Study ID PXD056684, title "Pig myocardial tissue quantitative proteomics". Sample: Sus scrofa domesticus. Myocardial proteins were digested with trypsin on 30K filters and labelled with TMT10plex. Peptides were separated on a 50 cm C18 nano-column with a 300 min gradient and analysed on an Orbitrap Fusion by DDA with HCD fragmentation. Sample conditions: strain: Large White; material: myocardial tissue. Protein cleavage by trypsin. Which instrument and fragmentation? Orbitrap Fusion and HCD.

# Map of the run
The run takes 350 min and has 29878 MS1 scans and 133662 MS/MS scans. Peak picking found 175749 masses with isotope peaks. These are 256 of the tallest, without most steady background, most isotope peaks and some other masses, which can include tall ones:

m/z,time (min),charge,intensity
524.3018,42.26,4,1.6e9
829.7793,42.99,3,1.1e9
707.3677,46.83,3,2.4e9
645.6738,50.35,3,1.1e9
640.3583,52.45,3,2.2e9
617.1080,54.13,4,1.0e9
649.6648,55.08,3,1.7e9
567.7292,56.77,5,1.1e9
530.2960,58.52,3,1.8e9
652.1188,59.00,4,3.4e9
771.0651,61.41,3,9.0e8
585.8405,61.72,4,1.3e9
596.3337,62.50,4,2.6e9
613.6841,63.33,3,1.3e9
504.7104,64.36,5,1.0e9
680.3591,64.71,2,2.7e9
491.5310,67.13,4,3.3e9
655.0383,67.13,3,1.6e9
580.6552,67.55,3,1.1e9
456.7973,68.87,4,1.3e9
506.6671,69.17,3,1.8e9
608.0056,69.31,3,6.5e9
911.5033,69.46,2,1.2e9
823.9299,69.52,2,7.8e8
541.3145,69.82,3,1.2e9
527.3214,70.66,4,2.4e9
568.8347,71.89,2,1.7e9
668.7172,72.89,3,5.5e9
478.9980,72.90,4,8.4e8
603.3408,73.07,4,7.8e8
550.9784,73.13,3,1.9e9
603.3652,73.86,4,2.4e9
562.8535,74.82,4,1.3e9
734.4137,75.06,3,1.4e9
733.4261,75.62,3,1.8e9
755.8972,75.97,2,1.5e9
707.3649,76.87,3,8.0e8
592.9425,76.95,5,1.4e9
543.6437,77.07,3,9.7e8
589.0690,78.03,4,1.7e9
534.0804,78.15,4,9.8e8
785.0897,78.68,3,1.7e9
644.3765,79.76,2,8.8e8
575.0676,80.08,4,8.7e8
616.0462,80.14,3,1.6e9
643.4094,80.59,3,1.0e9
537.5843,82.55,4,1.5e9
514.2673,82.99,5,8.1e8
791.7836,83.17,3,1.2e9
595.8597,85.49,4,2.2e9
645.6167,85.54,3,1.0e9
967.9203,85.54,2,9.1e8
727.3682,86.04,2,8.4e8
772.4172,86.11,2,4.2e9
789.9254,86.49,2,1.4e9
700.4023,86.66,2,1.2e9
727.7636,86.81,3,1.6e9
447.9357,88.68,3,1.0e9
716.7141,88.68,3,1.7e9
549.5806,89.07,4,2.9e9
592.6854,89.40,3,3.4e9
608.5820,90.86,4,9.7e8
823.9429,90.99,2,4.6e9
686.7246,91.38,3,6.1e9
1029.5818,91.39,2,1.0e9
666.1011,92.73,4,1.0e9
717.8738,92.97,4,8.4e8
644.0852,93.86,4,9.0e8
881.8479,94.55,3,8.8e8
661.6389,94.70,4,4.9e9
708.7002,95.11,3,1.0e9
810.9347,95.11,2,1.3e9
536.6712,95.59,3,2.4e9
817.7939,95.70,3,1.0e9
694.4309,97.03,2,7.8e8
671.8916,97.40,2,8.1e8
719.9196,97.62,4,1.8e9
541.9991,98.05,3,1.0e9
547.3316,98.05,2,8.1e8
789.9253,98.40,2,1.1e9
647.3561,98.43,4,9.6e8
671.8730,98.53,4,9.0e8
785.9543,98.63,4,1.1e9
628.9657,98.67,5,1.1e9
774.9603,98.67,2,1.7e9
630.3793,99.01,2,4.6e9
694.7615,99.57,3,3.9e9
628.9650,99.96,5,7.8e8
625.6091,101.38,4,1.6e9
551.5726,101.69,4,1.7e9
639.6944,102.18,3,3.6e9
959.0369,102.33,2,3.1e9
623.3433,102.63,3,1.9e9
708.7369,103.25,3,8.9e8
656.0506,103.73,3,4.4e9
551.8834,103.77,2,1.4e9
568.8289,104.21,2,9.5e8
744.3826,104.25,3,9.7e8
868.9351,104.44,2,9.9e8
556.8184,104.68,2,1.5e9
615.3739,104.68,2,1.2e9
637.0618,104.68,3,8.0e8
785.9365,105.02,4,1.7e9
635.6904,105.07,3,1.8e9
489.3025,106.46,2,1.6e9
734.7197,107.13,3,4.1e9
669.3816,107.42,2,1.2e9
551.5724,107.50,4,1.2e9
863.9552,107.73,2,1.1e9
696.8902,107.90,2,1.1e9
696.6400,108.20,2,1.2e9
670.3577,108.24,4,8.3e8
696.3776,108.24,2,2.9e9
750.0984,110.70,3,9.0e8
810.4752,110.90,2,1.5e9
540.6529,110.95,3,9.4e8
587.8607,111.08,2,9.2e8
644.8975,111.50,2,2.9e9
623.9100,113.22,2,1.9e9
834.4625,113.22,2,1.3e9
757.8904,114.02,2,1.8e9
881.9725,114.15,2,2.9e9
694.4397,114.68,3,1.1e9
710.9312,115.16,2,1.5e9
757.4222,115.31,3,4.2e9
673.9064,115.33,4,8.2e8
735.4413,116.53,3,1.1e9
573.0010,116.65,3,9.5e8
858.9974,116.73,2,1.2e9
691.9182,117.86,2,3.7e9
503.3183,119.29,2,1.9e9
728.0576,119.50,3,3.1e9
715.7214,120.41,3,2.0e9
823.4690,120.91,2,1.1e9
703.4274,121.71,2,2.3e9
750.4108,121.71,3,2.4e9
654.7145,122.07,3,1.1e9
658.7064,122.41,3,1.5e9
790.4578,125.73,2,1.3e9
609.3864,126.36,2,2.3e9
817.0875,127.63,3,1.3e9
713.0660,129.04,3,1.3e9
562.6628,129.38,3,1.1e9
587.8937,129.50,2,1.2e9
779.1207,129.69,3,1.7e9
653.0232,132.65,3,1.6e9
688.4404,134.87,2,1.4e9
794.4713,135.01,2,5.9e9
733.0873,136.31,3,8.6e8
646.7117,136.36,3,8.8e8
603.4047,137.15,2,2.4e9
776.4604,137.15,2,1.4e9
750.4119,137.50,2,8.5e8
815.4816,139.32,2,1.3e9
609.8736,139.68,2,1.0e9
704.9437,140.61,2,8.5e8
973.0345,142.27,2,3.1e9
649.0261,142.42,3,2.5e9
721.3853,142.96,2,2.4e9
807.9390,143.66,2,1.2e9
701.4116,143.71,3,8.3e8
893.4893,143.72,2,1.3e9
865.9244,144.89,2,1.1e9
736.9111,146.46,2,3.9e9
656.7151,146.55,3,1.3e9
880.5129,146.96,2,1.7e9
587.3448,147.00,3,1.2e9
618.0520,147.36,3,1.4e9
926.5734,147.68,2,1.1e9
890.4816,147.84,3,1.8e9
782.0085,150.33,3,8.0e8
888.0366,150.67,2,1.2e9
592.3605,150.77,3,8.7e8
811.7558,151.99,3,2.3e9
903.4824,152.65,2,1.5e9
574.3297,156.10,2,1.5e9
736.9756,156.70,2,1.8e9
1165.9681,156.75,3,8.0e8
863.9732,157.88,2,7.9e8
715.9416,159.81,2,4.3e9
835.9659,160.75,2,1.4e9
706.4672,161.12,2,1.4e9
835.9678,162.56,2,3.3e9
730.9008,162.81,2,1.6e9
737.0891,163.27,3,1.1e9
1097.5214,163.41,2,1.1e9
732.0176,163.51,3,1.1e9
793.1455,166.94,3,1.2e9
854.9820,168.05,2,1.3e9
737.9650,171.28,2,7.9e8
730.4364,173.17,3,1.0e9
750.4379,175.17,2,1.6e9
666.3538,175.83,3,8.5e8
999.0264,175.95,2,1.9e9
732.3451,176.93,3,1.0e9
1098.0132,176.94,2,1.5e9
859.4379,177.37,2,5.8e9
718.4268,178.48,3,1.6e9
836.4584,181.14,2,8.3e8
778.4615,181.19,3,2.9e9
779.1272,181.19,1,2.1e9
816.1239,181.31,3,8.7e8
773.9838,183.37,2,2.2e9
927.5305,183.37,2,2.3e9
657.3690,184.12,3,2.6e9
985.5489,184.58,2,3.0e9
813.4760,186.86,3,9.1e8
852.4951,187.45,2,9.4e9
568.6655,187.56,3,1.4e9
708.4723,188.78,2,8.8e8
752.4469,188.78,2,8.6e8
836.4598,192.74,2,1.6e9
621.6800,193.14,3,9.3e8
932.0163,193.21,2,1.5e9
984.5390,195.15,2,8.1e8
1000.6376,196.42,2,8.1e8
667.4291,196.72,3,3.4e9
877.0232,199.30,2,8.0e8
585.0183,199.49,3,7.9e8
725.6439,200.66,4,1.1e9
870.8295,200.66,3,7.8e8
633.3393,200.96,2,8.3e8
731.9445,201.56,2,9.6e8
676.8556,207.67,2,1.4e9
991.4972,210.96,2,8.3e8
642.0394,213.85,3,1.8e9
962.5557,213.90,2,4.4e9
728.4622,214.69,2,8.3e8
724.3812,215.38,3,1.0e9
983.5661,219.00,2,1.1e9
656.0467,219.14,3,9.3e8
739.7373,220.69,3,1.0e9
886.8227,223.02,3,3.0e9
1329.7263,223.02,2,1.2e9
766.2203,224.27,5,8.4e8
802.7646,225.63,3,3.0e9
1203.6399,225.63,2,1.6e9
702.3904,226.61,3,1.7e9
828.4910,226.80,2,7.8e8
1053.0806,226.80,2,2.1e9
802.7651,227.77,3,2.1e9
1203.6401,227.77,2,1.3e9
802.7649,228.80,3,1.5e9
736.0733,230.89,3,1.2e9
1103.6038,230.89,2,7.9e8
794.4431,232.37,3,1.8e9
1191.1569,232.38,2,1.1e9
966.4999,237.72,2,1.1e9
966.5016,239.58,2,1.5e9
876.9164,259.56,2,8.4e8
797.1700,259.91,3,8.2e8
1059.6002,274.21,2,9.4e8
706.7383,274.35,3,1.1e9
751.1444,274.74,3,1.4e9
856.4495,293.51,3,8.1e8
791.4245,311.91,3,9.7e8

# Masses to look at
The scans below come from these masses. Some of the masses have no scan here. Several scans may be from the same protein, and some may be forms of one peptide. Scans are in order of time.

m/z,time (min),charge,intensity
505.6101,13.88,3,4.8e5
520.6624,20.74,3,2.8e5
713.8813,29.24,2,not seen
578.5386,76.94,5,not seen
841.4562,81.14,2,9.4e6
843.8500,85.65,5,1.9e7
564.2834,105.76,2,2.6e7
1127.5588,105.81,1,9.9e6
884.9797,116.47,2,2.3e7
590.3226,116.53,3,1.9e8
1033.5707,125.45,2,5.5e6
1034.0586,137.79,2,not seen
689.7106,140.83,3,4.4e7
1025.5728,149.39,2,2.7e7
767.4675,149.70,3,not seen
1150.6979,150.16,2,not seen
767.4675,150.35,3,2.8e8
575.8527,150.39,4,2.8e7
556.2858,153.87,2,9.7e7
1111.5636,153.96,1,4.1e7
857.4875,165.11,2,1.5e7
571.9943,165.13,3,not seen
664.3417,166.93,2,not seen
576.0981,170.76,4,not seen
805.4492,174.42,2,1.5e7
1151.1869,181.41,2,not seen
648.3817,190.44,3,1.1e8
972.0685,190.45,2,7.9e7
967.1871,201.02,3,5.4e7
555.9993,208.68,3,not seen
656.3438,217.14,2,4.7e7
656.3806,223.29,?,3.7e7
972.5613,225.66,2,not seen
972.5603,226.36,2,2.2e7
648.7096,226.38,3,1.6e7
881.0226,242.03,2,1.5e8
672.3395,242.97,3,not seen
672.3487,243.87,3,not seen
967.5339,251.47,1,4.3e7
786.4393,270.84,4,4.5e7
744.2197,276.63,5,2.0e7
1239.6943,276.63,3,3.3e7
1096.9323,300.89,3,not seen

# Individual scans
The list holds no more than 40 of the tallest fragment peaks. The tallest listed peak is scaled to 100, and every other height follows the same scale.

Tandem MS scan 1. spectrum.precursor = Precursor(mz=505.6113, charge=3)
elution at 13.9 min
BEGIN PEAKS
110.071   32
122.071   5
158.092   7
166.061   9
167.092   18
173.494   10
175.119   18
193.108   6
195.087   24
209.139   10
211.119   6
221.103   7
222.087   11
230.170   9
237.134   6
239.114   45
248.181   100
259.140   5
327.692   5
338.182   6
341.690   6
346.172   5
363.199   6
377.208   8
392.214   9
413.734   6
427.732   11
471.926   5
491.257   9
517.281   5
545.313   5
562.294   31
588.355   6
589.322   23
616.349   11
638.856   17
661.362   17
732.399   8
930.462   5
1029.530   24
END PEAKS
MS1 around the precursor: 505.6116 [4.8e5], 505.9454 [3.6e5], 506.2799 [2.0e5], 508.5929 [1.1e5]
Matched peaks:
ion	m/z
imm H	110.071
y5	562.294
y10-H2O	1029.530
y1	175.119
y6	661.362
b6++	427.732
y4	491.257
intact tag	230.170
b5++	392.214
y7	732.399
y1-NH3	158.092
y3	363.199
b4++	327.692
y3-NH3	346.172
y2-NH3	259.140
y9-H2O	930.462
Assignment: [TMT6plex]-THVSEAVAQSTR
Match confidence: very likely
Source protein: a variant or close relative of Triosephosphate isomerase (TPI1, Q29371)

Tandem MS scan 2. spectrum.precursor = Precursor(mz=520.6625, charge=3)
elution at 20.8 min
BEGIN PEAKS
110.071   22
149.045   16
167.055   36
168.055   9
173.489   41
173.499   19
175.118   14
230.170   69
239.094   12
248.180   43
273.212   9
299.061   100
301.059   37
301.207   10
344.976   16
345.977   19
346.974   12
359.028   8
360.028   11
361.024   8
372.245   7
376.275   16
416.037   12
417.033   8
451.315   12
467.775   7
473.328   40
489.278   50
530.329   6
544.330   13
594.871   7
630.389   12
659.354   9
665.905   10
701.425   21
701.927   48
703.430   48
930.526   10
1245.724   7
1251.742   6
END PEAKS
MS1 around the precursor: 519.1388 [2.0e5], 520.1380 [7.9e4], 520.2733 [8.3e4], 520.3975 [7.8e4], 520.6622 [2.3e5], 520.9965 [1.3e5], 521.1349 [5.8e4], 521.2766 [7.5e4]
Matched peaks:
ion	m/z
intact tag	230.170
y2	473.328
y1	376.275
b7++	544.330
y4++	451.315
y8++	630.389
b1	301.207
a1	273.212
b5	659.354
b2	372.245
y7++	594.871
Assignment: [TMT6plex]-AATGEAK[TMT6plex]PK[TMT6plex]
Match confidence: near certain
Source protein: a variant or close relative of Histone H2B (A0A8W4FCQ5)

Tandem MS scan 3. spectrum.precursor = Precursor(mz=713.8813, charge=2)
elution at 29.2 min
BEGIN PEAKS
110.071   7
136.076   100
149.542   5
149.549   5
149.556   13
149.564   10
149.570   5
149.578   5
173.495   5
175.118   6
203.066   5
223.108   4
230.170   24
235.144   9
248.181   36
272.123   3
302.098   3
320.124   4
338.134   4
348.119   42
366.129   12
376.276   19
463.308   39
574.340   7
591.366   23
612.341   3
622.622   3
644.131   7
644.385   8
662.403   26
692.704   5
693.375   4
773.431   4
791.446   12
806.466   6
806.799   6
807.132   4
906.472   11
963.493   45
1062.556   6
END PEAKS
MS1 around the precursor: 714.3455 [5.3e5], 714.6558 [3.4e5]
Matched peaks: nothing assigned
Assignment: unknown

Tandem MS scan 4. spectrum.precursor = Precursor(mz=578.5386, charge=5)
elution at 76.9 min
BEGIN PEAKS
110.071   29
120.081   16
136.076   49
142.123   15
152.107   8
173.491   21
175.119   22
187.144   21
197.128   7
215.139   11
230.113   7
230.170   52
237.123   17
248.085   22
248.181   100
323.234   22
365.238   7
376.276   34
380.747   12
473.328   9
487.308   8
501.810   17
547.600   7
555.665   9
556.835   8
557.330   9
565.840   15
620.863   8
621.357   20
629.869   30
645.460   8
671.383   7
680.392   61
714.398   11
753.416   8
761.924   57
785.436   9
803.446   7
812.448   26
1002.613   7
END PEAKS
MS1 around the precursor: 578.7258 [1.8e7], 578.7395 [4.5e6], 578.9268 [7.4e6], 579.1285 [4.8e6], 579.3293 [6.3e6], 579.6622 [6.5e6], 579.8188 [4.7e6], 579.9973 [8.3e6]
Matched peaks: nothing assigned
Assignment: no peptide assigned

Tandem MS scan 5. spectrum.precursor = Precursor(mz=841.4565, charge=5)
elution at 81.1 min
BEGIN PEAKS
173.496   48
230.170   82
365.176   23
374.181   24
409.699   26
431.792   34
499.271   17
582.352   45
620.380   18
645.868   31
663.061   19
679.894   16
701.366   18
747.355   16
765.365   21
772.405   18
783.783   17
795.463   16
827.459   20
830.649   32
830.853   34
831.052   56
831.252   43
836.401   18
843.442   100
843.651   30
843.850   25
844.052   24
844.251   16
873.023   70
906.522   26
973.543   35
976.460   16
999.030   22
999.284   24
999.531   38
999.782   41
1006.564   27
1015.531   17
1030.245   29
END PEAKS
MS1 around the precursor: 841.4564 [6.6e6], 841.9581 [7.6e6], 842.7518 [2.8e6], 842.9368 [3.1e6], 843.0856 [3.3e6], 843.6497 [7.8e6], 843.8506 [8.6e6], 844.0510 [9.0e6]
Matched peaks: nothing assigned
Assignment: not identified

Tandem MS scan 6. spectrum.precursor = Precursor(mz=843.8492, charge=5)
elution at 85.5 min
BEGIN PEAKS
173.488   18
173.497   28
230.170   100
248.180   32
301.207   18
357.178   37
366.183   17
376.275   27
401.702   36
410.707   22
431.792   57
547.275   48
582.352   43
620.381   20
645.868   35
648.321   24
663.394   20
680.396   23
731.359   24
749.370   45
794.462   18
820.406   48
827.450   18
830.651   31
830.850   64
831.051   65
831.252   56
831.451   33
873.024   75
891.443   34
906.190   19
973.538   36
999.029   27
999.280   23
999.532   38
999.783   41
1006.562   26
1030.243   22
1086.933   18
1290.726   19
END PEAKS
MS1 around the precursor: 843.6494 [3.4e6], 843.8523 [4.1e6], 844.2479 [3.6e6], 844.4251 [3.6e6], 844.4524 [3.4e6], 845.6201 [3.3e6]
Matched peaks: nothing assigned
Assignment: none found
Some peaks fit a peptide that may have been co-isolated: [TMT6plex]-AMDTTAASM[Oxidation]AVSDEK[TMT6plex]QDEIPK[TMT6plex]PSEDK[TMT6plex]EK[TMT6plex]/5 at m/z 843.45, with y1 376.275, b3 547.275, b4 648.321, b5 749.370, b6 820.406, b7 891.443, y7 1290.726

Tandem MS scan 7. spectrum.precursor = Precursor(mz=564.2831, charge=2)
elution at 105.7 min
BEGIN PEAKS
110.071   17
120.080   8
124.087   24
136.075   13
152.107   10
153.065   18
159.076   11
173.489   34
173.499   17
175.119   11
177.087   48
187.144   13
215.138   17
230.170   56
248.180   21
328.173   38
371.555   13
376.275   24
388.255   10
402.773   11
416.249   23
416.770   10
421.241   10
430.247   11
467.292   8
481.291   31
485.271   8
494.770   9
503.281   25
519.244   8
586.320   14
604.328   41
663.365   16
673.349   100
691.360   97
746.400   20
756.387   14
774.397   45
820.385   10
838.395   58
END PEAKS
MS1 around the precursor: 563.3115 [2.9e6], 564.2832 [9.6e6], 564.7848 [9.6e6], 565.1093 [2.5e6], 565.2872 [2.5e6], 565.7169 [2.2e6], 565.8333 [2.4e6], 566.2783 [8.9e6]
Matched peaks:
ion	m/z
b4-H2O	673.349
b4	691.360
b5	838.395
intact tag	230.170
y2	177.087
b5-CH4SO	774.397
b3	604.328
b2	503.281
b1	416.249
internal LT	215.138
a4	663.365
b3-H2O	586.320
internal LT-CO	187.144
y2-H2O	159.076
b5-H2O	820.385
a1	388.255
b2-H2O	485.271
Assignment: [TMT6plex]-WSTSM[Oxidation]LTG
Match confidence: near certain
Source protein: Cytochrome c oxidase subunit 2 (COII, B9ZUV0)

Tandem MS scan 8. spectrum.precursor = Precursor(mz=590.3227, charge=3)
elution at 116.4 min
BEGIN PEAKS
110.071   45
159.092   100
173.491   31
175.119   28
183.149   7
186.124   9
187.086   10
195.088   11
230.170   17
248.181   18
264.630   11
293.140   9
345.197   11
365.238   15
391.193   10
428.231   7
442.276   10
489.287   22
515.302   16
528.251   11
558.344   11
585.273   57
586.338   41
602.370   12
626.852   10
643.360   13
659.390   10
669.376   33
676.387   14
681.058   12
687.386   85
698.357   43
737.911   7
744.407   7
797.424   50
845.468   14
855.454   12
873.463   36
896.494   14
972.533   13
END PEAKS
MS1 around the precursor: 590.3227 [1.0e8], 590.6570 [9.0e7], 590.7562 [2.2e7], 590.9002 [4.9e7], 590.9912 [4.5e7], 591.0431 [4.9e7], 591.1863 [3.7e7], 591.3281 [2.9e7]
Matched peaks:
ion	m/z
imm W	159.092
b5	687.386
y5	585.273
y7	797.424
imm H	110.071
y6	698.357
b4	586.338
b6	873.463
b5-H2O	669.376
y1	175.119
intact tag	230.170
b3	515.302
a6	845.468
y8	896.494
b7	972.533
b6-H2O	855.454
y4++	264.630
y4	528.251
internal GH	195.088
b1	345.197
a4	558.344
y3	391.193
a5	659.390
y5++	293.140
Assignment: [TMT6plex]-DLGATWVVLGHSER
Match confidence: near certain
Source protein: Triosephosphate isomerase (TPI1, Q29371)

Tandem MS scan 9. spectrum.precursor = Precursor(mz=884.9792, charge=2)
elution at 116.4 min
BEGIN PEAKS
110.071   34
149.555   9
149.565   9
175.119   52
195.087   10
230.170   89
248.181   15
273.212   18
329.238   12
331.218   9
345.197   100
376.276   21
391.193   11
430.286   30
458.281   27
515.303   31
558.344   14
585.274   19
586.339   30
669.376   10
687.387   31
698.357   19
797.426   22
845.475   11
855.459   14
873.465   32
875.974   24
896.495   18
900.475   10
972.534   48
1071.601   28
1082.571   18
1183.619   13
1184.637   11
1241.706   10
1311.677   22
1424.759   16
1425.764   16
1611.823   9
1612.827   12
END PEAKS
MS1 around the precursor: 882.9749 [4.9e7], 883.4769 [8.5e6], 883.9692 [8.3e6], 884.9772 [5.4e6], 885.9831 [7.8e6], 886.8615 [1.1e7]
Same neutral mass as scan 8, at another charge and at about the same time. The peaks in common include scan 8's b6, b7, y1, y3, y5, y6, y7 and y8.
Matched peaks:
ion	m/z
b1	345.197
intact tag	230.170
y1	175.119
b7	972.534
imm H	110.071
b6	873.465
b3	515.303
b5	687.387
b4	586.339
a2	430.286
b8	1071.601
b2	458.281
precursor-H2O++	875.974
y7	797.426
y12	1311.677
y6	698.357
y5	585.274
y8	896.495
y9	1082.571
y13 M+1	1425.764
y13	1424.759
b6-H2O	855.459
a4	558.344
y10	1183.619
y3	391.193
a6	845.475
b5-H2O	669.376
b10	1241.706
internal GH	195.087
Assignment: [TMT6plex]-DLGATWVVLGHSER
Match confidence: near certain
Source protein: Triosephosphate isomerase (TPI1, Q29371)

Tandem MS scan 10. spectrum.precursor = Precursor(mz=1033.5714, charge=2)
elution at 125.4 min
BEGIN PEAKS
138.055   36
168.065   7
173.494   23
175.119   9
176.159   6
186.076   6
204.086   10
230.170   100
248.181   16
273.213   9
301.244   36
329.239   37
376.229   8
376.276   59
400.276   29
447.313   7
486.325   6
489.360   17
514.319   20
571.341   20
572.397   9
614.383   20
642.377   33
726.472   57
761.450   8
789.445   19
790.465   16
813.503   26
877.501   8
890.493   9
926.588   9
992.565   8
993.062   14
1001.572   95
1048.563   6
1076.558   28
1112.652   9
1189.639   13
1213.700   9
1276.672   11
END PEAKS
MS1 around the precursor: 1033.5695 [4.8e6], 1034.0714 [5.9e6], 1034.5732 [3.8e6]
Matched peaks:
ion	m/z
intact tag	230.170
precursor-CH4SO++	1001.572
y1	376.276
y5-CH4SO	726.472
b1	329.239
a1	301.244
b5	642.377
b2	400.276
b9	1076.558
y6-CH4SO	813.503
b4	571.341
a5	614.383
b3	514.319
b6	789.445
y2	489.360
y5	790.465
b10	1189.639
b11	1276.672
b7	890.493
y3-CH4SO	572.397
y9-CH4SO	1112.652
y10-CH4SO	1213.700
y7-CH4SO	926.588
a6	761.450
y6	877.501
a3	486.325
a9	1048.563
Assignment: [TMT6plex]-VANGAFTGEISPGM[Oxidation]IK[TMT6plex]
Match confidence: near certain
Source protein: a variant or close relative of Triosephosphate isomerase (TPI1, Q29371)

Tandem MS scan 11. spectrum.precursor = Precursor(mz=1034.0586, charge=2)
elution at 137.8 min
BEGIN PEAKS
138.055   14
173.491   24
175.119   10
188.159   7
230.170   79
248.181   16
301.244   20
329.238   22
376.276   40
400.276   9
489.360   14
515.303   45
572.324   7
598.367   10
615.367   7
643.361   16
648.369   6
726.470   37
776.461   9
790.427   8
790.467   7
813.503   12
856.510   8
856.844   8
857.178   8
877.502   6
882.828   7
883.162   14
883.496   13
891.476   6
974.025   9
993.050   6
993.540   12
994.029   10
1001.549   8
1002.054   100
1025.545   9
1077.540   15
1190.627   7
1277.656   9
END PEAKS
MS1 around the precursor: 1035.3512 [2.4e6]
Compared with scan 10, this peptide measures about 0.97 Da heavier. Recurring here: scan 10's b1, b2, y1, y2, y5 and y6. Moved by the same mass: scan 10's b3 to 515.303, b4 to 572.324, b5 to 643.361, b6 to 790.427, b7 to 891.476.
Matched peaks:
ion	m/z
intact tag	230.170
b3	515.303
y1	376.276
b1	329.238
a1	301.244
b5	643.361
b9	1077.540
y2	489.360
precursor-NH3++	1025.545
b2	400.276
b11	1277.656
b6	790.427
b10	1190.627
b4	572.324
y5	790.467
a5	615.367
y6	877.502
b7	891.476
Assignment: [TMT6plex]-VAN[Deamidated]GAFTGEISP[Oxidation]GMIK[TMT6plex]
Match confidence: likely
Competing matches: [TMT6plex]-VAN[Deamidated]GAFTGEISPGM[Oxidation]IK[TMT6plex] [long shot]
Too few site-determining ions to place the modification firmly.
Source protein: a variant or close relative of Triosephosphate isomerase (TPI1, Q29371)

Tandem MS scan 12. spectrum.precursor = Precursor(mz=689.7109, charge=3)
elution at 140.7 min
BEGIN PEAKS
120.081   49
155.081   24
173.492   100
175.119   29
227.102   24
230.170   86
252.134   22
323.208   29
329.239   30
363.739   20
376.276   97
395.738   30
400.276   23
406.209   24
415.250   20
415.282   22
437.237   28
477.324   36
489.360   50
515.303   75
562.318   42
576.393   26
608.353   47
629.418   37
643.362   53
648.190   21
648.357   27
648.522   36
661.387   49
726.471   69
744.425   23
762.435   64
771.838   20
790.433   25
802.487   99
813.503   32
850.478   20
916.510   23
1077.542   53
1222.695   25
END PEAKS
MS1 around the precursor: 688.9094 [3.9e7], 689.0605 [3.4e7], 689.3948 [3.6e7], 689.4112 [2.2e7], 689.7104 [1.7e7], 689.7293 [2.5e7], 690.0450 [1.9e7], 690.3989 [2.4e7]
Relative to scan 10, this peptide measures about 0.98 Da heavier. The peaks in common include scan 10's b1, b2, y1 and y2. Moved by the same mass: that scan's b3 to 515.303, b5 to 643.362, b6 to 790.433, b9 to 1077.542.
Matched peaks:
ion	m/z
y1	376.276
intact tag	230.170
b3	515.303
a6	762.435
b9	1077.542
b5	643.362
y2	489.360
imm F	120.081
y5++	395.738
b1	329.239
b6	790.433
b2	400.276
Assignment: [TMT6plex]-VAN[Deamidated]GAFTGEISP[Oxidation]GMIK[TMT6plex]
Match confidence: likely
Competing matches: [TMT6plex]-VAN[Deamidated]GAFTGEISPGM[Oxidation]IK[TMT6plex] [long shot]
Too few site-determining ions to place the modification firmly.
Source protein: a variant or close relative of Triosephosphate isomerase (TPI1, Q29371)

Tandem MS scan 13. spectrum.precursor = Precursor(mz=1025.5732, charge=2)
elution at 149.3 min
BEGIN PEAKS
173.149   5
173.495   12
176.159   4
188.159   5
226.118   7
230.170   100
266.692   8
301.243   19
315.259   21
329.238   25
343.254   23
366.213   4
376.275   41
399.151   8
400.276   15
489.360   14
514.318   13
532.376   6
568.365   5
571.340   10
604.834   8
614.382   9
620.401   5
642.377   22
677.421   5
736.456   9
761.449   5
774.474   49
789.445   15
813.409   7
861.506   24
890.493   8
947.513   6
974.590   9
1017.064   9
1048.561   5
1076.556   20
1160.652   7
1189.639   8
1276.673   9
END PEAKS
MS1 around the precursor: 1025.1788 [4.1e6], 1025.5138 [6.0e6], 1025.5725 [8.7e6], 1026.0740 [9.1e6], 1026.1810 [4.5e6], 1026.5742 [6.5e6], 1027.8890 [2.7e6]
Relative to scan 10, the neutral mass is about 16.00 Da lighter. The peaks in common include scan 10's b5, b6, b7, b9, b10, b11, y1 and y2. Shifted by that mass: that scan's y5 to 774.474, y6 to 861.506.
Matched peaks:
ion	m/z
intact tag	230.170
y5	774.474
y1	376.275
b1	329.238
y6	861.506
b5	642.377
b9	1076.556
a1	301.243
b2	400.276
b6	789.445
y2	489.360
b3	514.318
b4	571.340
precursor-NH3++	1017.064
a5	614.382
y7	974.590
b11	1276.673
b10	1189.639
b7	890.493
y9	1160.652
b8	947.513
y4	677.421
y3	620.401
a6	761.449
a9	1048.561
Assignment: [TMT6plex]-VANGAFTGEISPGMIK[TMT6plex]
Match confidence: near certain
Source protein: a variant or close relative of Triosephosphate isomerase (TPI1, Q29371)

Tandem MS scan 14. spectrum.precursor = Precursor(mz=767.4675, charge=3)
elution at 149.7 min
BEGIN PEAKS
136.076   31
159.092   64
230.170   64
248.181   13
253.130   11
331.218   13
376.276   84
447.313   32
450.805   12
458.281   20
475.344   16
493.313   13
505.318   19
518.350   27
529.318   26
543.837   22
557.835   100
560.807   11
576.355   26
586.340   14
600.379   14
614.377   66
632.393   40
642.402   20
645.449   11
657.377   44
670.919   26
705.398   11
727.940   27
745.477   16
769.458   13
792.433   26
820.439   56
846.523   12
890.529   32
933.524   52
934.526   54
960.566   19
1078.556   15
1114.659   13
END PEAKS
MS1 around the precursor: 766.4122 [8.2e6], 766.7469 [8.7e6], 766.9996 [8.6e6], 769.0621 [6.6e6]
Matched peaks:
ion	m/z
b6++	557.835
y1	376.276
b7++	614.377
intact tag	230.170
y4	632.393
y2	447.313
b9++	727.940
y3	518.350
b8++	670.919
y7	960.566
y5	745.477
b5++	493.313
b10-H2O++	769.458
b6	1114.659
y6	846.523
Assignment: [TMT6plex]-K[TMT6plex]NNLGELINTLNAAK[TMT6plex]
Match confidence: near certain
Source protein: Triosephosphate isomerase (TPI1, Q29371)
Likely co-fragmented peptide: [TMT6plex]-TPSAAYLWVGTGASEAEK[TMT6plex]/3 at m/z 766.08, with y2 505.318, y3 576.355, b4 586.340, b5 657.377, y4 705.398, y5 792.433, b6 820.439, b7 933.524, y9 1078.556

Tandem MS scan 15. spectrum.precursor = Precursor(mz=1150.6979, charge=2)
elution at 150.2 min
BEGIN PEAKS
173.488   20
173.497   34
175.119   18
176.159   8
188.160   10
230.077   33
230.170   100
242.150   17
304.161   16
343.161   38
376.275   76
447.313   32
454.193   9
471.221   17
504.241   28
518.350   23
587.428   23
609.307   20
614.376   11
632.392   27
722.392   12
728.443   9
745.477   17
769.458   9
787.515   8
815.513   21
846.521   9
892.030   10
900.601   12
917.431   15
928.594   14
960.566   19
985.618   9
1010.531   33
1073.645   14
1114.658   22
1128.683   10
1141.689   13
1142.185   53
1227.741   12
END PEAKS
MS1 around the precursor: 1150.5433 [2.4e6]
The same neutral mass as scan 14, in a different charge state and at about the same time. Shared peaks include that scan's b7++, y1, y2, y3, y4, y5, y6 and y7.
Matched peaks:
ion	m/z
intact tag	230.170
y1	376.275
precursor-NH3++	1142.185
y2	447.313
y4	632.392
b1	587.428
y3	518.350
b6	1114.658
b3	815.513
y7	960.566
y5	745.477
y8	1073.645
b4	928.594
precursor-H2O++	1141.689
b7	1227.741
a4	900.601
b7++	614.376
b12++	892.030
y5-NH3	728.443
b10-H2O++	769.458
y6	846.521
b5	985.618
a3	787.515
Assignment: [TMT6plex]-K[TMT6plex]NNLGELINTLNAAK[TMT6plex]
Match confidence: near certain
Source protein: Triosephosphate isomerase (TPI1, Q29371)

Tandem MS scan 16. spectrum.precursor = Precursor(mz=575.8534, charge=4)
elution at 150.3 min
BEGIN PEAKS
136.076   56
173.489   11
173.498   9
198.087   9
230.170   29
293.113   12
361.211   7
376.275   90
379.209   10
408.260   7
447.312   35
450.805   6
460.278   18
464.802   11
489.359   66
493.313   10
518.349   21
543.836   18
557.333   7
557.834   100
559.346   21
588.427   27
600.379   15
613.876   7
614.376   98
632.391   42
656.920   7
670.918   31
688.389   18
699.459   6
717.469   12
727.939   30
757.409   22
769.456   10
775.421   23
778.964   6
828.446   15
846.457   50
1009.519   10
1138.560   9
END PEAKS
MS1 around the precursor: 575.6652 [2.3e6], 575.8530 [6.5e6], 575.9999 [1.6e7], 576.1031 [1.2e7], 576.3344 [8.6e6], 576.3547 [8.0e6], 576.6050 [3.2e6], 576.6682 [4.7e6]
Same neutral mass as scan 15, at another charge and at about the same time. The peaks in common include scan 15's b7++, y1, y2, y3 and y4.
Matched peaks:
ion	m/z
b6++	557.834
b7++	614.376
y1	376.275
y4	632.391
y2	447.312
b8++	670.918
b9++	727.939
intact tag	230.170
y3	518.349
b4++	464.802
b5++	493.313
b10-H2O++	769.456
b3++	408.260
Assignment: [TMT6plex]-K[TMT6plex]NNLGELINTLNAAK[TMT6plex]
Match confidence: near certain
Source protein: Triosephosphate isomerase (TPI1, Q29371)
Likely co-fragmented peptide: [TMT6plex]-MVVESAYEVIK[TMT6plex]/3 at m/z 576.00, with b2 460.278, y2 489.359, b3 559.346, y3 588.427, b4 688.389, y4 717.469, b5 775.421, b6 846.457, b7 1009.519, b8 1138.560

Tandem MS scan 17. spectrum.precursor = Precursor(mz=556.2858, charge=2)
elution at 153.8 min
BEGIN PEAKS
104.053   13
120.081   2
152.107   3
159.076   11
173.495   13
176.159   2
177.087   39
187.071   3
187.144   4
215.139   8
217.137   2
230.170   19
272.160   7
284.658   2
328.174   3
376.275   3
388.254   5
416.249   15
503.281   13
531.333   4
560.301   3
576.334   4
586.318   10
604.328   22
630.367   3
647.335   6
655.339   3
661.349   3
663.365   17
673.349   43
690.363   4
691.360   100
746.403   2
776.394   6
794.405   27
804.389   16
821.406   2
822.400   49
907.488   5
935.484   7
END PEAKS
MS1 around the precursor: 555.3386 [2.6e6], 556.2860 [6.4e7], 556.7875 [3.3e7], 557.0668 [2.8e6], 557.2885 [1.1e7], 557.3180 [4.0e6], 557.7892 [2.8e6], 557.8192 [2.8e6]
Against scan 7, this peptide measures about 15.99 Da lighter. Recurring here: that scan's b1, b2, b3, b4 and y2. Shifted by that mass: that scan's b5 to 822.400.
Matched peaks:
ion	m/z
b4	691.360
b5	822.400
b4-H2O	673.349
y2	177.087
a5	794.405
b3	604.328
intact tag	230.170
a4	663.365
b5-H2O	804.389
b1	416.249
imm M	104.053
b2	503.281
y2-H2O	159.076
b3-H2O	586.318
internal LT	215.139
b6	935.484
y3-H2O	272.160
a1	388.254
a6	907.488
internal LT-CO	187.144
a3	576.334
Assignment: [TMT6plex]-WSTSMLTG
Match confidence: near certain
Source protein: Cytochrome c oxidase subunit 2 (COII, B9ZUV0)

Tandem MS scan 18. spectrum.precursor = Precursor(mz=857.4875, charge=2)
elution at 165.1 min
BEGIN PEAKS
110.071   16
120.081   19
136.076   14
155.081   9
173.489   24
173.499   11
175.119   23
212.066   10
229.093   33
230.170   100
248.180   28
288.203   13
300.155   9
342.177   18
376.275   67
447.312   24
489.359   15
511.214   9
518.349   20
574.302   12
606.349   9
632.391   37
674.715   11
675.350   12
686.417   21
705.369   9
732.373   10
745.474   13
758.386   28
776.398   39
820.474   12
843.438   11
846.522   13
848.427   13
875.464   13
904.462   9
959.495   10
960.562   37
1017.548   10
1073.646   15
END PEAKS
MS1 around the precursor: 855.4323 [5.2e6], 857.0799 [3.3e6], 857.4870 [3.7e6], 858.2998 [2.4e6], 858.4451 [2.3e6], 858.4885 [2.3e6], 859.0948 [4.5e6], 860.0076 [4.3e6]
Compared with scan 14, this peptide measures about 586.42 Da lighter. The peaks in common include that scan's y1, y2, y3, y4, y5, y6 and y7.
Matched peaks:
ion	m/z
intact tag	230.170
y1	376.275
y7	960.562
y4	632.391
b2	229.093
y2	447.312
y3	518.349
b3	342.177
y8	1073.646
y6	846.522
y5	745.474
b2-NH3	212.066
internal LGE	300.155
b5-NH3	511.214
Assignment: NNLGELINTLNAAK[TMT6plex]
Match confidence: near certain
Source protein: Triosephosphate isomerase (TPI1, Q29371)

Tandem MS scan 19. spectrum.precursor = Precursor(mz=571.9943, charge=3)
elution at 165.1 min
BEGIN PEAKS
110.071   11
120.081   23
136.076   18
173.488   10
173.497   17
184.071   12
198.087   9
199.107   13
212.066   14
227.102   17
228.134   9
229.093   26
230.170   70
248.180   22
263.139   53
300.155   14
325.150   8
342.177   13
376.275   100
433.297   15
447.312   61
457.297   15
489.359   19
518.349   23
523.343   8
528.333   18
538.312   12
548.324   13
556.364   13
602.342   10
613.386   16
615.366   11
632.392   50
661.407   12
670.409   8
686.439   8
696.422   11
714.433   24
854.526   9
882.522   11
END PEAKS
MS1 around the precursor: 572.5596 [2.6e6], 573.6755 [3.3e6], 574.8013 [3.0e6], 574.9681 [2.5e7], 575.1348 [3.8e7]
The same neutral mass as scan 18, in a different charge state and at about the same time. The peaks in common include scan 18's b2, b3, y1, y2, y3 and y4.
Matched peaks:
ion	m/z
y1	376.275
intact tag	230.170
y2	447.312
y4	632.392
b2	229.093
y3	518.349
b2-NH3	212.066
internal LGE	300.155
b3	342.177
y4-NH3	615.366
b3-NH3	325.150
Assignment: NNLGELINTLNAAK[TMT6plex]
Match confidence: very likely
Source protein: Triosephosphate isomerase (TPI1, Q29371)

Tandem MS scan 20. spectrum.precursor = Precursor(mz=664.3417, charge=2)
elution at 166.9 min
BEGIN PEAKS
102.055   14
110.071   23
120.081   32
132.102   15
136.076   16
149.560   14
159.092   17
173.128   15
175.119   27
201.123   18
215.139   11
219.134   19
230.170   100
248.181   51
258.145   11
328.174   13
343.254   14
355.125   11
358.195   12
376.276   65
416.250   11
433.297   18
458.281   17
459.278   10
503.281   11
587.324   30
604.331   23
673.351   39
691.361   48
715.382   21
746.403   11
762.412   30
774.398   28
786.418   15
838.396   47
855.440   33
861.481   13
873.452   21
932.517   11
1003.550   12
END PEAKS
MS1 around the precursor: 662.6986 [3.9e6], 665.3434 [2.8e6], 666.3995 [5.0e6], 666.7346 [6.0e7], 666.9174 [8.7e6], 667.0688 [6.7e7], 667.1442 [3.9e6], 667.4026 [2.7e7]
Relative to scan 7, the neutral mass is about 200.12 Da heavier. Recurring here: scan 7's b1, b2, b3, b4 and b5.
Matched peaks:
ion	m/z
intact tag	230.170
b4	691.361
b5	838.396
b4-H2O	673.351
b5-CH4SO	774.398
b3	604.331
y2	219.134
y2-H2O	201.123
imm W	159.092
y1	132.102
y3-H2O	258.145
b1	416.250
b2	503.281
Assignment: [TMT6plex]-WSTSM[Oxidation]LTGSL
Match confidence: near certain
Source protein: Cytochrome c oxidase subunit 2 (COII, B9ZUV0)

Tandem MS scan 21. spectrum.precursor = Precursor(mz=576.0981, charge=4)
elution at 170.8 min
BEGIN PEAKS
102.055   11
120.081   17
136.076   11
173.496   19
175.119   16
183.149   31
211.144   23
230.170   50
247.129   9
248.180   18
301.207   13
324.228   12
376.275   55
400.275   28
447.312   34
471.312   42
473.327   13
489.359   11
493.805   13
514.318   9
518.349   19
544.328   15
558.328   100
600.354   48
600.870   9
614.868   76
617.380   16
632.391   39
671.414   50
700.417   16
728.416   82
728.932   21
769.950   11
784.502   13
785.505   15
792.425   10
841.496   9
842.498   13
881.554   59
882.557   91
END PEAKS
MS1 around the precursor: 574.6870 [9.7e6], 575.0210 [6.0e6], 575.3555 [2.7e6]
Compared with scan 16, the neutral mass is about 0.98 Da heavier. Recurring here: that scan's y1, y2, y3 and y4. Moved by the same mass, divided by the ion's charge: that scan's b5++ to 493.805, b6++ to 558.328, b7++ to 614.868, b8++ to 671.414.
Matched peaks:
ion	m/z
b6++	558.328
b7++	614.868
y1	376.275
b8++	671.414
intact tag	230.170
y4	632.391
y2	447.312
y3	518.349
b5++	493.805
imm E	102.055
b10-H2O++	769.950
Assignment: [TMT6plex]-K[TMT6plex]N[Deamidated]NLGELINTLNAAK[TMT6plex]
Match confidence: toss-up
Competing matches: [TMT6plex]-K[TMT6plex]NN[Deamidated]LGELINTLNAAK[TMT6plex] [toss-up]
Too few site-determining ions to place the modification firmly.
Source protein: Triosephosphate isomerase (TPI1, Q29371)

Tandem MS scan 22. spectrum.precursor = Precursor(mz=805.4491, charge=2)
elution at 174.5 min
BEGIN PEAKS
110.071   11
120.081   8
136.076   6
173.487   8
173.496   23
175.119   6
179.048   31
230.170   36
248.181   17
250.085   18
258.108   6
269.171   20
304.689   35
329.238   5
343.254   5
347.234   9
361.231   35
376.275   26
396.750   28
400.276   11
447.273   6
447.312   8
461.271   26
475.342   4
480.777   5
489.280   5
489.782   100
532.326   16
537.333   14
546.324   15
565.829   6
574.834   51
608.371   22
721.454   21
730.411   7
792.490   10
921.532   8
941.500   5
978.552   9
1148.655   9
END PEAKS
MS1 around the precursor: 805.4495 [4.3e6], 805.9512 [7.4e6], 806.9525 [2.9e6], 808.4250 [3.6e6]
Matched peaks:
ion	m/z
b8++	489.782
b10++	574.834
intact tag	230.170
y1	179.048
b7++	461.271
b4	608.371
b5	721.454
y2	250.085
b9++	546.324
b3	537.333
b2	400.276
imm H	110.071
b6	792.490
b8	978.552
b10	1148.655
b7	921.532
b10-H2O++	565.829
internal AEG	258.108
b8-H2O++	480.777
b1	329.238
Assignment: [TMT6plex]-VAHALAEGLGVIAC[Carbamidomethyl]
Match confidence: near certain
Source protein: Triosephosphate isomerase (TPI1, Q29371)

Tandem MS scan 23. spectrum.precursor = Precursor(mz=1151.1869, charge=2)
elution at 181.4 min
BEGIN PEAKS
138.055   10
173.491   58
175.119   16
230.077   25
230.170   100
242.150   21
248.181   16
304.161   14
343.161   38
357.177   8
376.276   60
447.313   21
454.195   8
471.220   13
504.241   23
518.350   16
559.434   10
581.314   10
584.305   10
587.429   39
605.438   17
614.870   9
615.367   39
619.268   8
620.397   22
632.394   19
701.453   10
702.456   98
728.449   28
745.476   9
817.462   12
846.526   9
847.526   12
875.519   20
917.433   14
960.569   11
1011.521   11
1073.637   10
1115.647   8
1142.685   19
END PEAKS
Against scan 16, the neutral mass is about 0.97 Da heavier. Shared peaks include scan 16's y1, y2, y3 and y4. Shifted by that mass, divided by the ion's charge: that scan's b7++ to 614.870.
Matched peaks:
ion	m/z
intact tag	230.170
b2	702.456
y1	376.276
y4-NH3	615.367
b1	587.429
internal N[Deamidated]NL	343.161
y5-NH3	728.449
internal N[Deamidated]N	230.077
y2	447.313
precursor-NH3++	1142.685
y4	632.394
y3	518.350
y7	960.569
a1	559.434
y6	846.526
b7++	614.870
y5	745.476
b6	1115.647
Assignment: [TMT6plex]-K[TMT6plex]N[Deamidated]NLGELINTLNAAK[TMT6plex]
Match confidence: very likely
Source protein: Triosephosphate isomerase (TPI1, Q29371)

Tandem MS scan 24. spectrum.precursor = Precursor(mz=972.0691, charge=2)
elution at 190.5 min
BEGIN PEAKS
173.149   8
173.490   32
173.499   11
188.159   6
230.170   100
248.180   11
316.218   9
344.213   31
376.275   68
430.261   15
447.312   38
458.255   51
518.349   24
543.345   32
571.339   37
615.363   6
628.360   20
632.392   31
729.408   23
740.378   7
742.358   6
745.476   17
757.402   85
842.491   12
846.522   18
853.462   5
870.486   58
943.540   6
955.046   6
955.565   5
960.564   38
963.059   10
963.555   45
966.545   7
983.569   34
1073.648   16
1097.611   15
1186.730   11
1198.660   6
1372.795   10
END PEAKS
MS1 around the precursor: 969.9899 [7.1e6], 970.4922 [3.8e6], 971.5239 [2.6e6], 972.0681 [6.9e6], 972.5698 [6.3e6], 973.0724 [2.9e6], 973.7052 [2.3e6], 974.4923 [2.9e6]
Compared with scan 19, this peptide measures about 229.16 Da heavier. The peaks in common include scan 19's y1, y2, y3 and y4. Moved by the same mass: that scan's b2 to 458.255, b3 to 571.339.
Matched peaks:
ion	m/z
intact tag	230.170
b5	757.402
y1	376.275
b6	870.486
b2	458.255
precursor-NH3++	963.555
y7	960.564
y2	447.312
b3	571.339
b7	983.569
a3	543.345
b1	344.213
y4	632.392
y3	518.349
a5	729.408
b4	628.360
y6	846.522
y5	745.476
y8	1073.648
b8	1097.611
a2	430.261
a6	842.491
y9	1186.730
y11	1372.795
precursor-H2O++	963.059
a1	316.218
b7-NH3	966.545
b5-NH3	740.378
y7-NH3	943.540
y4-NH3	615.363
b9	1198.660
b6-NH3	853.462
Assignment: [TMT6plex]-NNLGELINTLNAAK[TMT6plex]
Match confidence: near certain
Source protein: Triosephosphate isomerase (TPI1, Q29371)

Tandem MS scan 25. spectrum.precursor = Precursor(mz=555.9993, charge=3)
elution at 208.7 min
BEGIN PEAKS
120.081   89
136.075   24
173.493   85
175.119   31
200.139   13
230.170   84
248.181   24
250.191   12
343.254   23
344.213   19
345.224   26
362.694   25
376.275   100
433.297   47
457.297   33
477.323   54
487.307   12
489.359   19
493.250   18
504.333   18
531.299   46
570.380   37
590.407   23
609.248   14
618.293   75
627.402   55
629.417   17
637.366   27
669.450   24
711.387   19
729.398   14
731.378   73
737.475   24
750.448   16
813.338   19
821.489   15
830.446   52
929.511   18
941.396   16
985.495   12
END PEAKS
Matched peaks:
ion	m/z
y1	376.275
imm F	120.081
intact tag	230.170
b4	618.293
b5	731.378
y2	477.323
b6	830.446
y4	737.475
y3	590.407
b7	929.511
Assignment: [TMT6plex]-SDADLVVFLTK[TMT6plex]
Match confidence: near certain
Source protein: 2'-5'-oligoadenylate synthase 1 (OAS1, Q29599)

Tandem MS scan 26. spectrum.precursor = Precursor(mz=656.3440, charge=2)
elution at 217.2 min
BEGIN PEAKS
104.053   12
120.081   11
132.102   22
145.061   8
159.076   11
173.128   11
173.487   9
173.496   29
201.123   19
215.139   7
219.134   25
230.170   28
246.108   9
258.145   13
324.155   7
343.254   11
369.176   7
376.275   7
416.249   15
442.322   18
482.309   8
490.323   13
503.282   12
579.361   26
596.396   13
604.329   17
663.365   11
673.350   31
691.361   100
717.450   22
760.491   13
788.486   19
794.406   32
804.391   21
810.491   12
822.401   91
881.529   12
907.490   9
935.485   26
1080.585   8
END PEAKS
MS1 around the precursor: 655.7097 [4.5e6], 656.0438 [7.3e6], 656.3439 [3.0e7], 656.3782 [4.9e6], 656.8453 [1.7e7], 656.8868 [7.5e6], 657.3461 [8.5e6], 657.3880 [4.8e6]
Relative to scan 20, the neutral mass is about 16.00 Da lighter. Shared peaks include that scan's b1, b2, b3, b4, y1 and y2. Shifted by that mass: scan 20's b5 to 822.401.
Matched peaks:
ion	m/z
b4	691.361
b5	822.401
a5	794.406
b4-H2O	673.350
intact tag	230.170
b6	935.485
y2	219.134
y1	132.102
b5-H2O	804.391
y2-H2O	201.123
b3	604.329
b1	416.249
y3-H2O	258.145
b2	503.282
imm M	104.053
internal TG	159.076
a4	663.365
a6	907.490
internal TGS	246.108
internal GS	145.061
internal LT	215.139
Assignment: [TMT6plex]-WSTSMLTGSL
Match confidence: near certain
Source protein: Cytochrome c oxidase subunit 2 (COII, B9ZUV0)

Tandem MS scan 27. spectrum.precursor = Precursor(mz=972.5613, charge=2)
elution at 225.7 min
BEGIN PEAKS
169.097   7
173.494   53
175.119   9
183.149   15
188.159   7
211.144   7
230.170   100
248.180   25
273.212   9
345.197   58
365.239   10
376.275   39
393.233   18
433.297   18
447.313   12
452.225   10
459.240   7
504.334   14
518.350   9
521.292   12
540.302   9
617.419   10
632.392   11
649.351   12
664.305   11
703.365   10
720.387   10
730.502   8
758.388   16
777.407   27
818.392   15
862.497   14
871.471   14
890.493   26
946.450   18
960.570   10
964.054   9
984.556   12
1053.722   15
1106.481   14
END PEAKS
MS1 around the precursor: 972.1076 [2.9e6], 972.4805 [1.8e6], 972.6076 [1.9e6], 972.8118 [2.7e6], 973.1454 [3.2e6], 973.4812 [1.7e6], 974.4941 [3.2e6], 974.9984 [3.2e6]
Relative to scan 24, the neutral mass is about 0.98 Da heavier. Recurring here: scan 24's y1, y2, y3, y4 and y7. Moved by the same mass: scan 24's b1 to 345.197, b2 to 459.240, b5 to 758.388, b6 to 871.471, b7 to 984.556.
Matched peaks:
ion	m/z
intact tag	230.170
b1	345.197
y1	376.275
b5	758.388
b6	871.471
y2	447.313
b7	984.556
y4	632.392
y7	960.570
y3	518.350
precursor-NH3++	964.054
b2	459.240
Assignment: [TMT6plex]-N[Deamidated]NLGELINTLNAAK[TMT6plex]
Match confidence: near certain
Source protein: Triosephosphate isomerase (TPI1, Q29371)

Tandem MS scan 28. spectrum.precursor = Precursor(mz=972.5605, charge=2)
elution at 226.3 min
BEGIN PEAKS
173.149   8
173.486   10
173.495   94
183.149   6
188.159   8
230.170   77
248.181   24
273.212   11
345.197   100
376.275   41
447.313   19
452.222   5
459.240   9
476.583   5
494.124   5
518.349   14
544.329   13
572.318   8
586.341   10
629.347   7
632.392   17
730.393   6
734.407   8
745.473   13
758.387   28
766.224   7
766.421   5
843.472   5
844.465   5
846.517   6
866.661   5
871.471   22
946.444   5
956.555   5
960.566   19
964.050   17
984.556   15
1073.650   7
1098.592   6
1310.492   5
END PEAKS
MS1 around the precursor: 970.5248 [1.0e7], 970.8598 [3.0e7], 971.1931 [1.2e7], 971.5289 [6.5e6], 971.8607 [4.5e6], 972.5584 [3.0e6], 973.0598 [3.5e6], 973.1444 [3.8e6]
The same precursor as scan 27. Recurring here: scan 27's b5, b6, b7, y1, y2, y3, y4 and y7.
Matched peaks:
ion	m/z
b1	345.197
intact tag	230.170
y1	376.275
b5	758.387
b6	871.471
y7	960.566
y2	447.313
y4	632.392
precursor-NH3++	964.050
b7	984.556
y3	518.349
a3	544.329
y5	745.473
b2	459.240
b3	572.318
b4	629.347
y8	1073.650
a5	730.393
y6	846.517
b8	1098.592
a7	956.555
a6	843.472
Assignment: [TMT6plex]-N[Deamidated]NLGELINTLNAAK[TMT6plex]
Match confidence: near certain
Source protein: Triosephosphate isomerase (TPI1, Q29371)

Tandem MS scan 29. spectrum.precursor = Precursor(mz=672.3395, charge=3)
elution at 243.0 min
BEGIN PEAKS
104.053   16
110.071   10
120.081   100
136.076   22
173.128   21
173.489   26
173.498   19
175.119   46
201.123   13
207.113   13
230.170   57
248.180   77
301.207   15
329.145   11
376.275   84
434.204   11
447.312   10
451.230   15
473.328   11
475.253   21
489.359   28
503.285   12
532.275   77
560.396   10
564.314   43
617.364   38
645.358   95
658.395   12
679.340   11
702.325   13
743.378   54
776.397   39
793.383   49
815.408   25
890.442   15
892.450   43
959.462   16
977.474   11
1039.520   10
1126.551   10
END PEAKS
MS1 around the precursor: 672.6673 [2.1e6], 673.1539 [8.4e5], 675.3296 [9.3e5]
Matched peaks:
ion	m/z
imm F	120.081
intact tag	230.170
y6	793.383
y1	175.119
y7	892.450
y4	564.314
imm M	104.053
y3	451.230
b1	301.207
y5	679.340
y3-NH3	434.204
internal VND	329.145
y8	1039.520
y9	1126.551
Assignment: [TMT6plex]-AMVIMNSFVNDIFER
Match confidence: very likely
Source protein: a variant or close relative of Histone H2B (A0A8W4FCQ5)

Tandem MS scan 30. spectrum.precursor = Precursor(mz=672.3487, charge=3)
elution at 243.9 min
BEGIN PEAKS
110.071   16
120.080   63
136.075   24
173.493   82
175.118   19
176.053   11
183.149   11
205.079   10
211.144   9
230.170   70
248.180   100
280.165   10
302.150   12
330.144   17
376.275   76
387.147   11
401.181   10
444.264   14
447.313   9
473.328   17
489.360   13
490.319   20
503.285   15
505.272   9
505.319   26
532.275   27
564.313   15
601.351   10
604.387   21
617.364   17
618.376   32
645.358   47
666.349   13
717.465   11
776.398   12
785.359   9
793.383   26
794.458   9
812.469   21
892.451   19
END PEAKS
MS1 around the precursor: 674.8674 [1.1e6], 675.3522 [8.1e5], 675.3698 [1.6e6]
The same precursor as scan 29. Recurring here: that scan's y1, y4, y6 and y7.
Matched peaks:
ion	m/z
intact tag	230.170
imm F	120.080
y6	793.383
y1	175.118
y7	892.451
y4	564.313
precursor-H2O+++	666.349
Assignment: [TMT6plex]-AMVIMNSFVNDIFER
Match confidence: very likely
Source protein: a variant or close relative of Histone H2B (A0A8W4FCQ5)

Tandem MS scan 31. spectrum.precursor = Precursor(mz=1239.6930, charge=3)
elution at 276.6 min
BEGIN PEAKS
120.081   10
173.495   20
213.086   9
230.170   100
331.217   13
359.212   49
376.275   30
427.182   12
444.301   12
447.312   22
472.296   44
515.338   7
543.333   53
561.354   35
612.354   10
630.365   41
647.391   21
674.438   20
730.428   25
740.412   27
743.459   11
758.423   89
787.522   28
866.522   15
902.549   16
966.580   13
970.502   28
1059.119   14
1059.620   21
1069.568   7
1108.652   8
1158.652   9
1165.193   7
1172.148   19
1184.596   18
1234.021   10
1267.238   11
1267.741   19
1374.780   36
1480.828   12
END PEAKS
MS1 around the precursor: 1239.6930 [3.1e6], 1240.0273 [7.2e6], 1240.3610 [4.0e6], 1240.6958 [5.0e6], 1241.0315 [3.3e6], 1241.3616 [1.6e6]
Matched peaks:
ion	m/z
intact tag	230.170
b5	758.423
b3	543.333
b1	359.212
b2	472.296
b4	630.365
y10	1374.780
y3	561.354
y1	376.275
b7	970.502
y5	787.522
b5-H2O	740.412
a5	730.428
y2	447.312
y16++ M+1	1059.620
y4	674.438
b19++	1172.148
y20++ M+1	1267.741
b9	1184.596
y6	902.549
y11++	866.522
y16++	1059.119
a1	331.217
y13++	966.580
internal PDVD	427.182
a2	444.301
y20++	1267.238
imm F	120.081
precursor-NH3+++	1234.021
b4-H2O	612.354
internal PD	213.086
y17++	1108.652
b8	1069.568
a3	515.338
y18++	1165.193
Assignment: [TMT6plex]-ELASQPDVDGFLVGGASLK[TMT6plex]PEFVDIINAK[TMT6plex]
Match confidence: near certain
Source protein: a variant or close relative of Triosephosphate isomerase (TPI1, Q29371)

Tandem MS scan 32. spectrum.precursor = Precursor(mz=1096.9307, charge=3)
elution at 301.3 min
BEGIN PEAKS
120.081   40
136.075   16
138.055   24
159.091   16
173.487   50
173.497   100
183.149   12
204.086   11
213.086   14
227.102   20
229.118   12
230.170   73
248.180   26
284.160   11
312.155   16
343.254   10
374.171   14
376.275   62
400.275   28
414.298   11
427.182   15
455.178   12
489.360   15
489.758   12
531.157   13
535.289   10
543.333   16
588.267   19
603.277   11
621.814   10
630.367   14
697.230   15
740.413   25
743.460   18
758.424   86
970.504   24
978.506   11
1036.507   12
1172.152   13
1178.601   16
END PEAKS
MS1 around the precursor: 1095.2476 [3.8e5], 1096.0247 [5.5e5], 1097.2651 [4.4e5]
Against scan 31, the neutral mass is about 428.29 Da lighter. Recurring here: that scan's b3, b4, b5, b7 and b19++.
Matched peaks:
ion	m/z
b5	758.424
intact tag	230.170
imm F	120.081
b5-H2O	740.413
b7	970.504
internal PEFVD	588.267
b3	543.333
internal PDV	312.155
internal PDVD	427.182
b4	630.367
internal PEF	374.171
b19++	1172.152
y2-NH3	229.118
Assignment: [TMT6plex]-ELASQPDVDGFLVGGASLK[TMT6plex]PEFVDIIN
Match confidence: toss-up
Source protein: a variant or close relative of Triosephosphate isomerase (TPI1, Q29371), if the peptide is right

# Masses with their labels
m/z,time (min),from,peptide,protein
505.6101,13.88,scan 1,[TMT6plex]-THVSEAVAQSTR,a variant or close relative of TPI1
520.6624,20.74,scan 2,[TMT6plex]-AATGEAK[TMT6plex]PK[TMT6plex],a variant or close relative of Histone H2B (A0A8W4FCQ5)
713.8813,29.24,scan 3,no label,-
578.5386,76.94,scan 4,no label,-
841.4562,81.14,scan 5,no label,-
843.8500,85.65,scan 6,no label,-
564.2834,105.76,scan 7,[TMT6plex]-WSTSM[Oxidation]LTG,COII
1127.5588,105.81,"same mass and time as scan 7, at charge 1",[TMT6plex]-WSTSM[Oxidation]LTG,COII
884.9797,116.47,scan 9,[TMT6plex]-DLGATWVVLGHSER,TPI1
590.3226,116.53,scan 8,[TMT6plex]-DLGATWVVLGHSER,TPI1
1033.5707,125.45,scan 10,[TMT6plex]-VANGAFTGEISPGM[Oxidation]IK[TMT6plex],a variant or close relative of TPI1
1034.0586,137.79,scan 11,[TMT6plex]-VAN[Deamidated]GAFTGEISP[Oxidation]GMIK[TMT6plex] (site uncertain),a variant or close relative of TPI1
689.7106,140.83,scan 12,[TMT6plex]-VAN[Deamidated]GAFTGEISP[Oxidation]GMIK[TMT6plex] (site uncertain),a variant or close relative of TPI1
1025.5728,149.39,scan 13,[TMT6plex]-VANGAFTGEISPGMIK[TMT6plex],a variant or close relative of TPI1
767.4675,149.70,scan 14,[TMT6plex]-K[TMT6plex]NNLGELINTLNAAK[TMT6plex],TPI1
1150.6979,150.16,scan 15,[TMT6plex]-K[TMT6plex]NNLGELINTLNAAK[TMT6plex],TPI1
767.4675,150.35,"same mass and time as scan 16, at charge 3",[TMT6plex]-K[TMT6plex]NNLGELINTLNAAK[TMT6plex],TPI1
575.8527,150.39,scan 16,[TMT6plex]-K[TMT6plex]NNLGELINTLNAAK[TMT6plex],TPI1
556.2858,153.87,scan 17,[TMT6plex]-WSTSMLTG,COII
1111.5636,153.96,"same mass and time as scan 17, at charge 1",[TMT6plex]-WSTSMLTG,COII
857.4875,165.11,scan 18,NNLGELINTLNAAK[TMT6plex],TPI1
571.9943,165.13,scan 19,NNLGELINTLNAAK[TMT6plex],TPI1
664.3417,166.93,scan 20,[TMT6plex]-WSTSM[Oxidation]LTGSL,COII
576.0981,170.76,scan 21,[TMT6plex]-K[TMT6plex]N[Deamidated]NLGELINTLNAAK[TMT6plex] (site uncertain),TPI1
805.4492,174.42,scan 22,[TMT6plex]-VAHALAEGLGVIAC[Carbamidomethyl],TPI1
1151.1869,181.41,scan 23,[TMT6plex]-K[TMT6plex]N[Deamidated]NLGELINTLNAAK[TMT6plex],TPI1
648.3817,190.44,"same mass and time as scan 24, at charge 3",[TMT6plex]-NNLGELINTLNAAK[TMT6plex],TPI1
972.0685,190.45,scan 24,[TMT6plex]-NNLGELINTLNAAK[TMT6plex],TPI1
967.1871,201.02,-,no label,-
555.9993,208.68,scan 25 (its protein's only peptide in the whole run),[TMT6plex]-SDADLVVFLTK[TMT6plex],OAS1 (rests on one peptide)
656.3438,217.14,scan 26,[TMT6plex]-WSTSMLTGSL,COII
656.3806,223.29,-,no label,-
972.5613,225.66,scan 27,[TMT6plex]-N[Deamidated]NLGELINTLNAAK[TMT6plex],TPI1
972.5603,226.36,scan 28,[TMT6plex]-N[Deamidated]NLGELINTLNAAK[TMT6plex],TPI1
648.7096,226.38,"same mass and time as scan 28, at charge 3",[TMT6plex]-N[Deamidated]NLGELINTLNAAK[TMT6plex],TPI1
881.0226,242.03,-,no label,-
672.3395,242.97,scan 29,[TMT6plex]-AMVIMNSFVNDIFER,a variant or close relative of Histone H2B (A0A8W4FCQ5)
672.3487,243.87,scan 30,[TMT6plex]-AMVIMNSFVNDIFER,a variant or close relative of Histone H2B (A0A8W4FCQ5)
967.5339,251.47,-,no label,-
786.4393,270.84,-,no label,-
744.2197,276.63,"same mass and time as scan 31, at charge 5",[TMT6plex]-ELASQPDVDGFLVGGASLK[TMT6plex]PEFVDIINAK[TMT6plex],a variant or close relative of TPI1
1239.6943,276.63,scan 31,[TMT6plex]-ELASQPDVDGFLVGGASLK[TMT6plex]PEFVDIINAK[TMT6plex],a variant or close relative of TPI1
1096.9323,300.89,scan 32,[TMT6plex]-ELASQPDVDGFLVGGASLK[TMT6plex]PEFVDIIN (uncertain),"a variant or close relative of TPI1, if the peptide is right"

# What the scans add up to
- Scans 1, 8, 9, 10, 11, 12, 13, 14, 15, 16, 18, 19, 21, 22, 23, 24, 27, 28 and 31: 7 peptides of Triosephosphate isomerase (TPI1, Q29371) or of its close relatives. Scan 32 may belong here too.
- Scans 2, 29 and 30: 2 peptides of Histone H2B (A0A8W4FCQ5) or of its close relatives.
- Scans 7, 17, 20 and 26: 2 peptides of Cytochrome c oxidase subunit 2 (COII, B9ZUV0). These scans cover residues 222-231 of its 231 residues.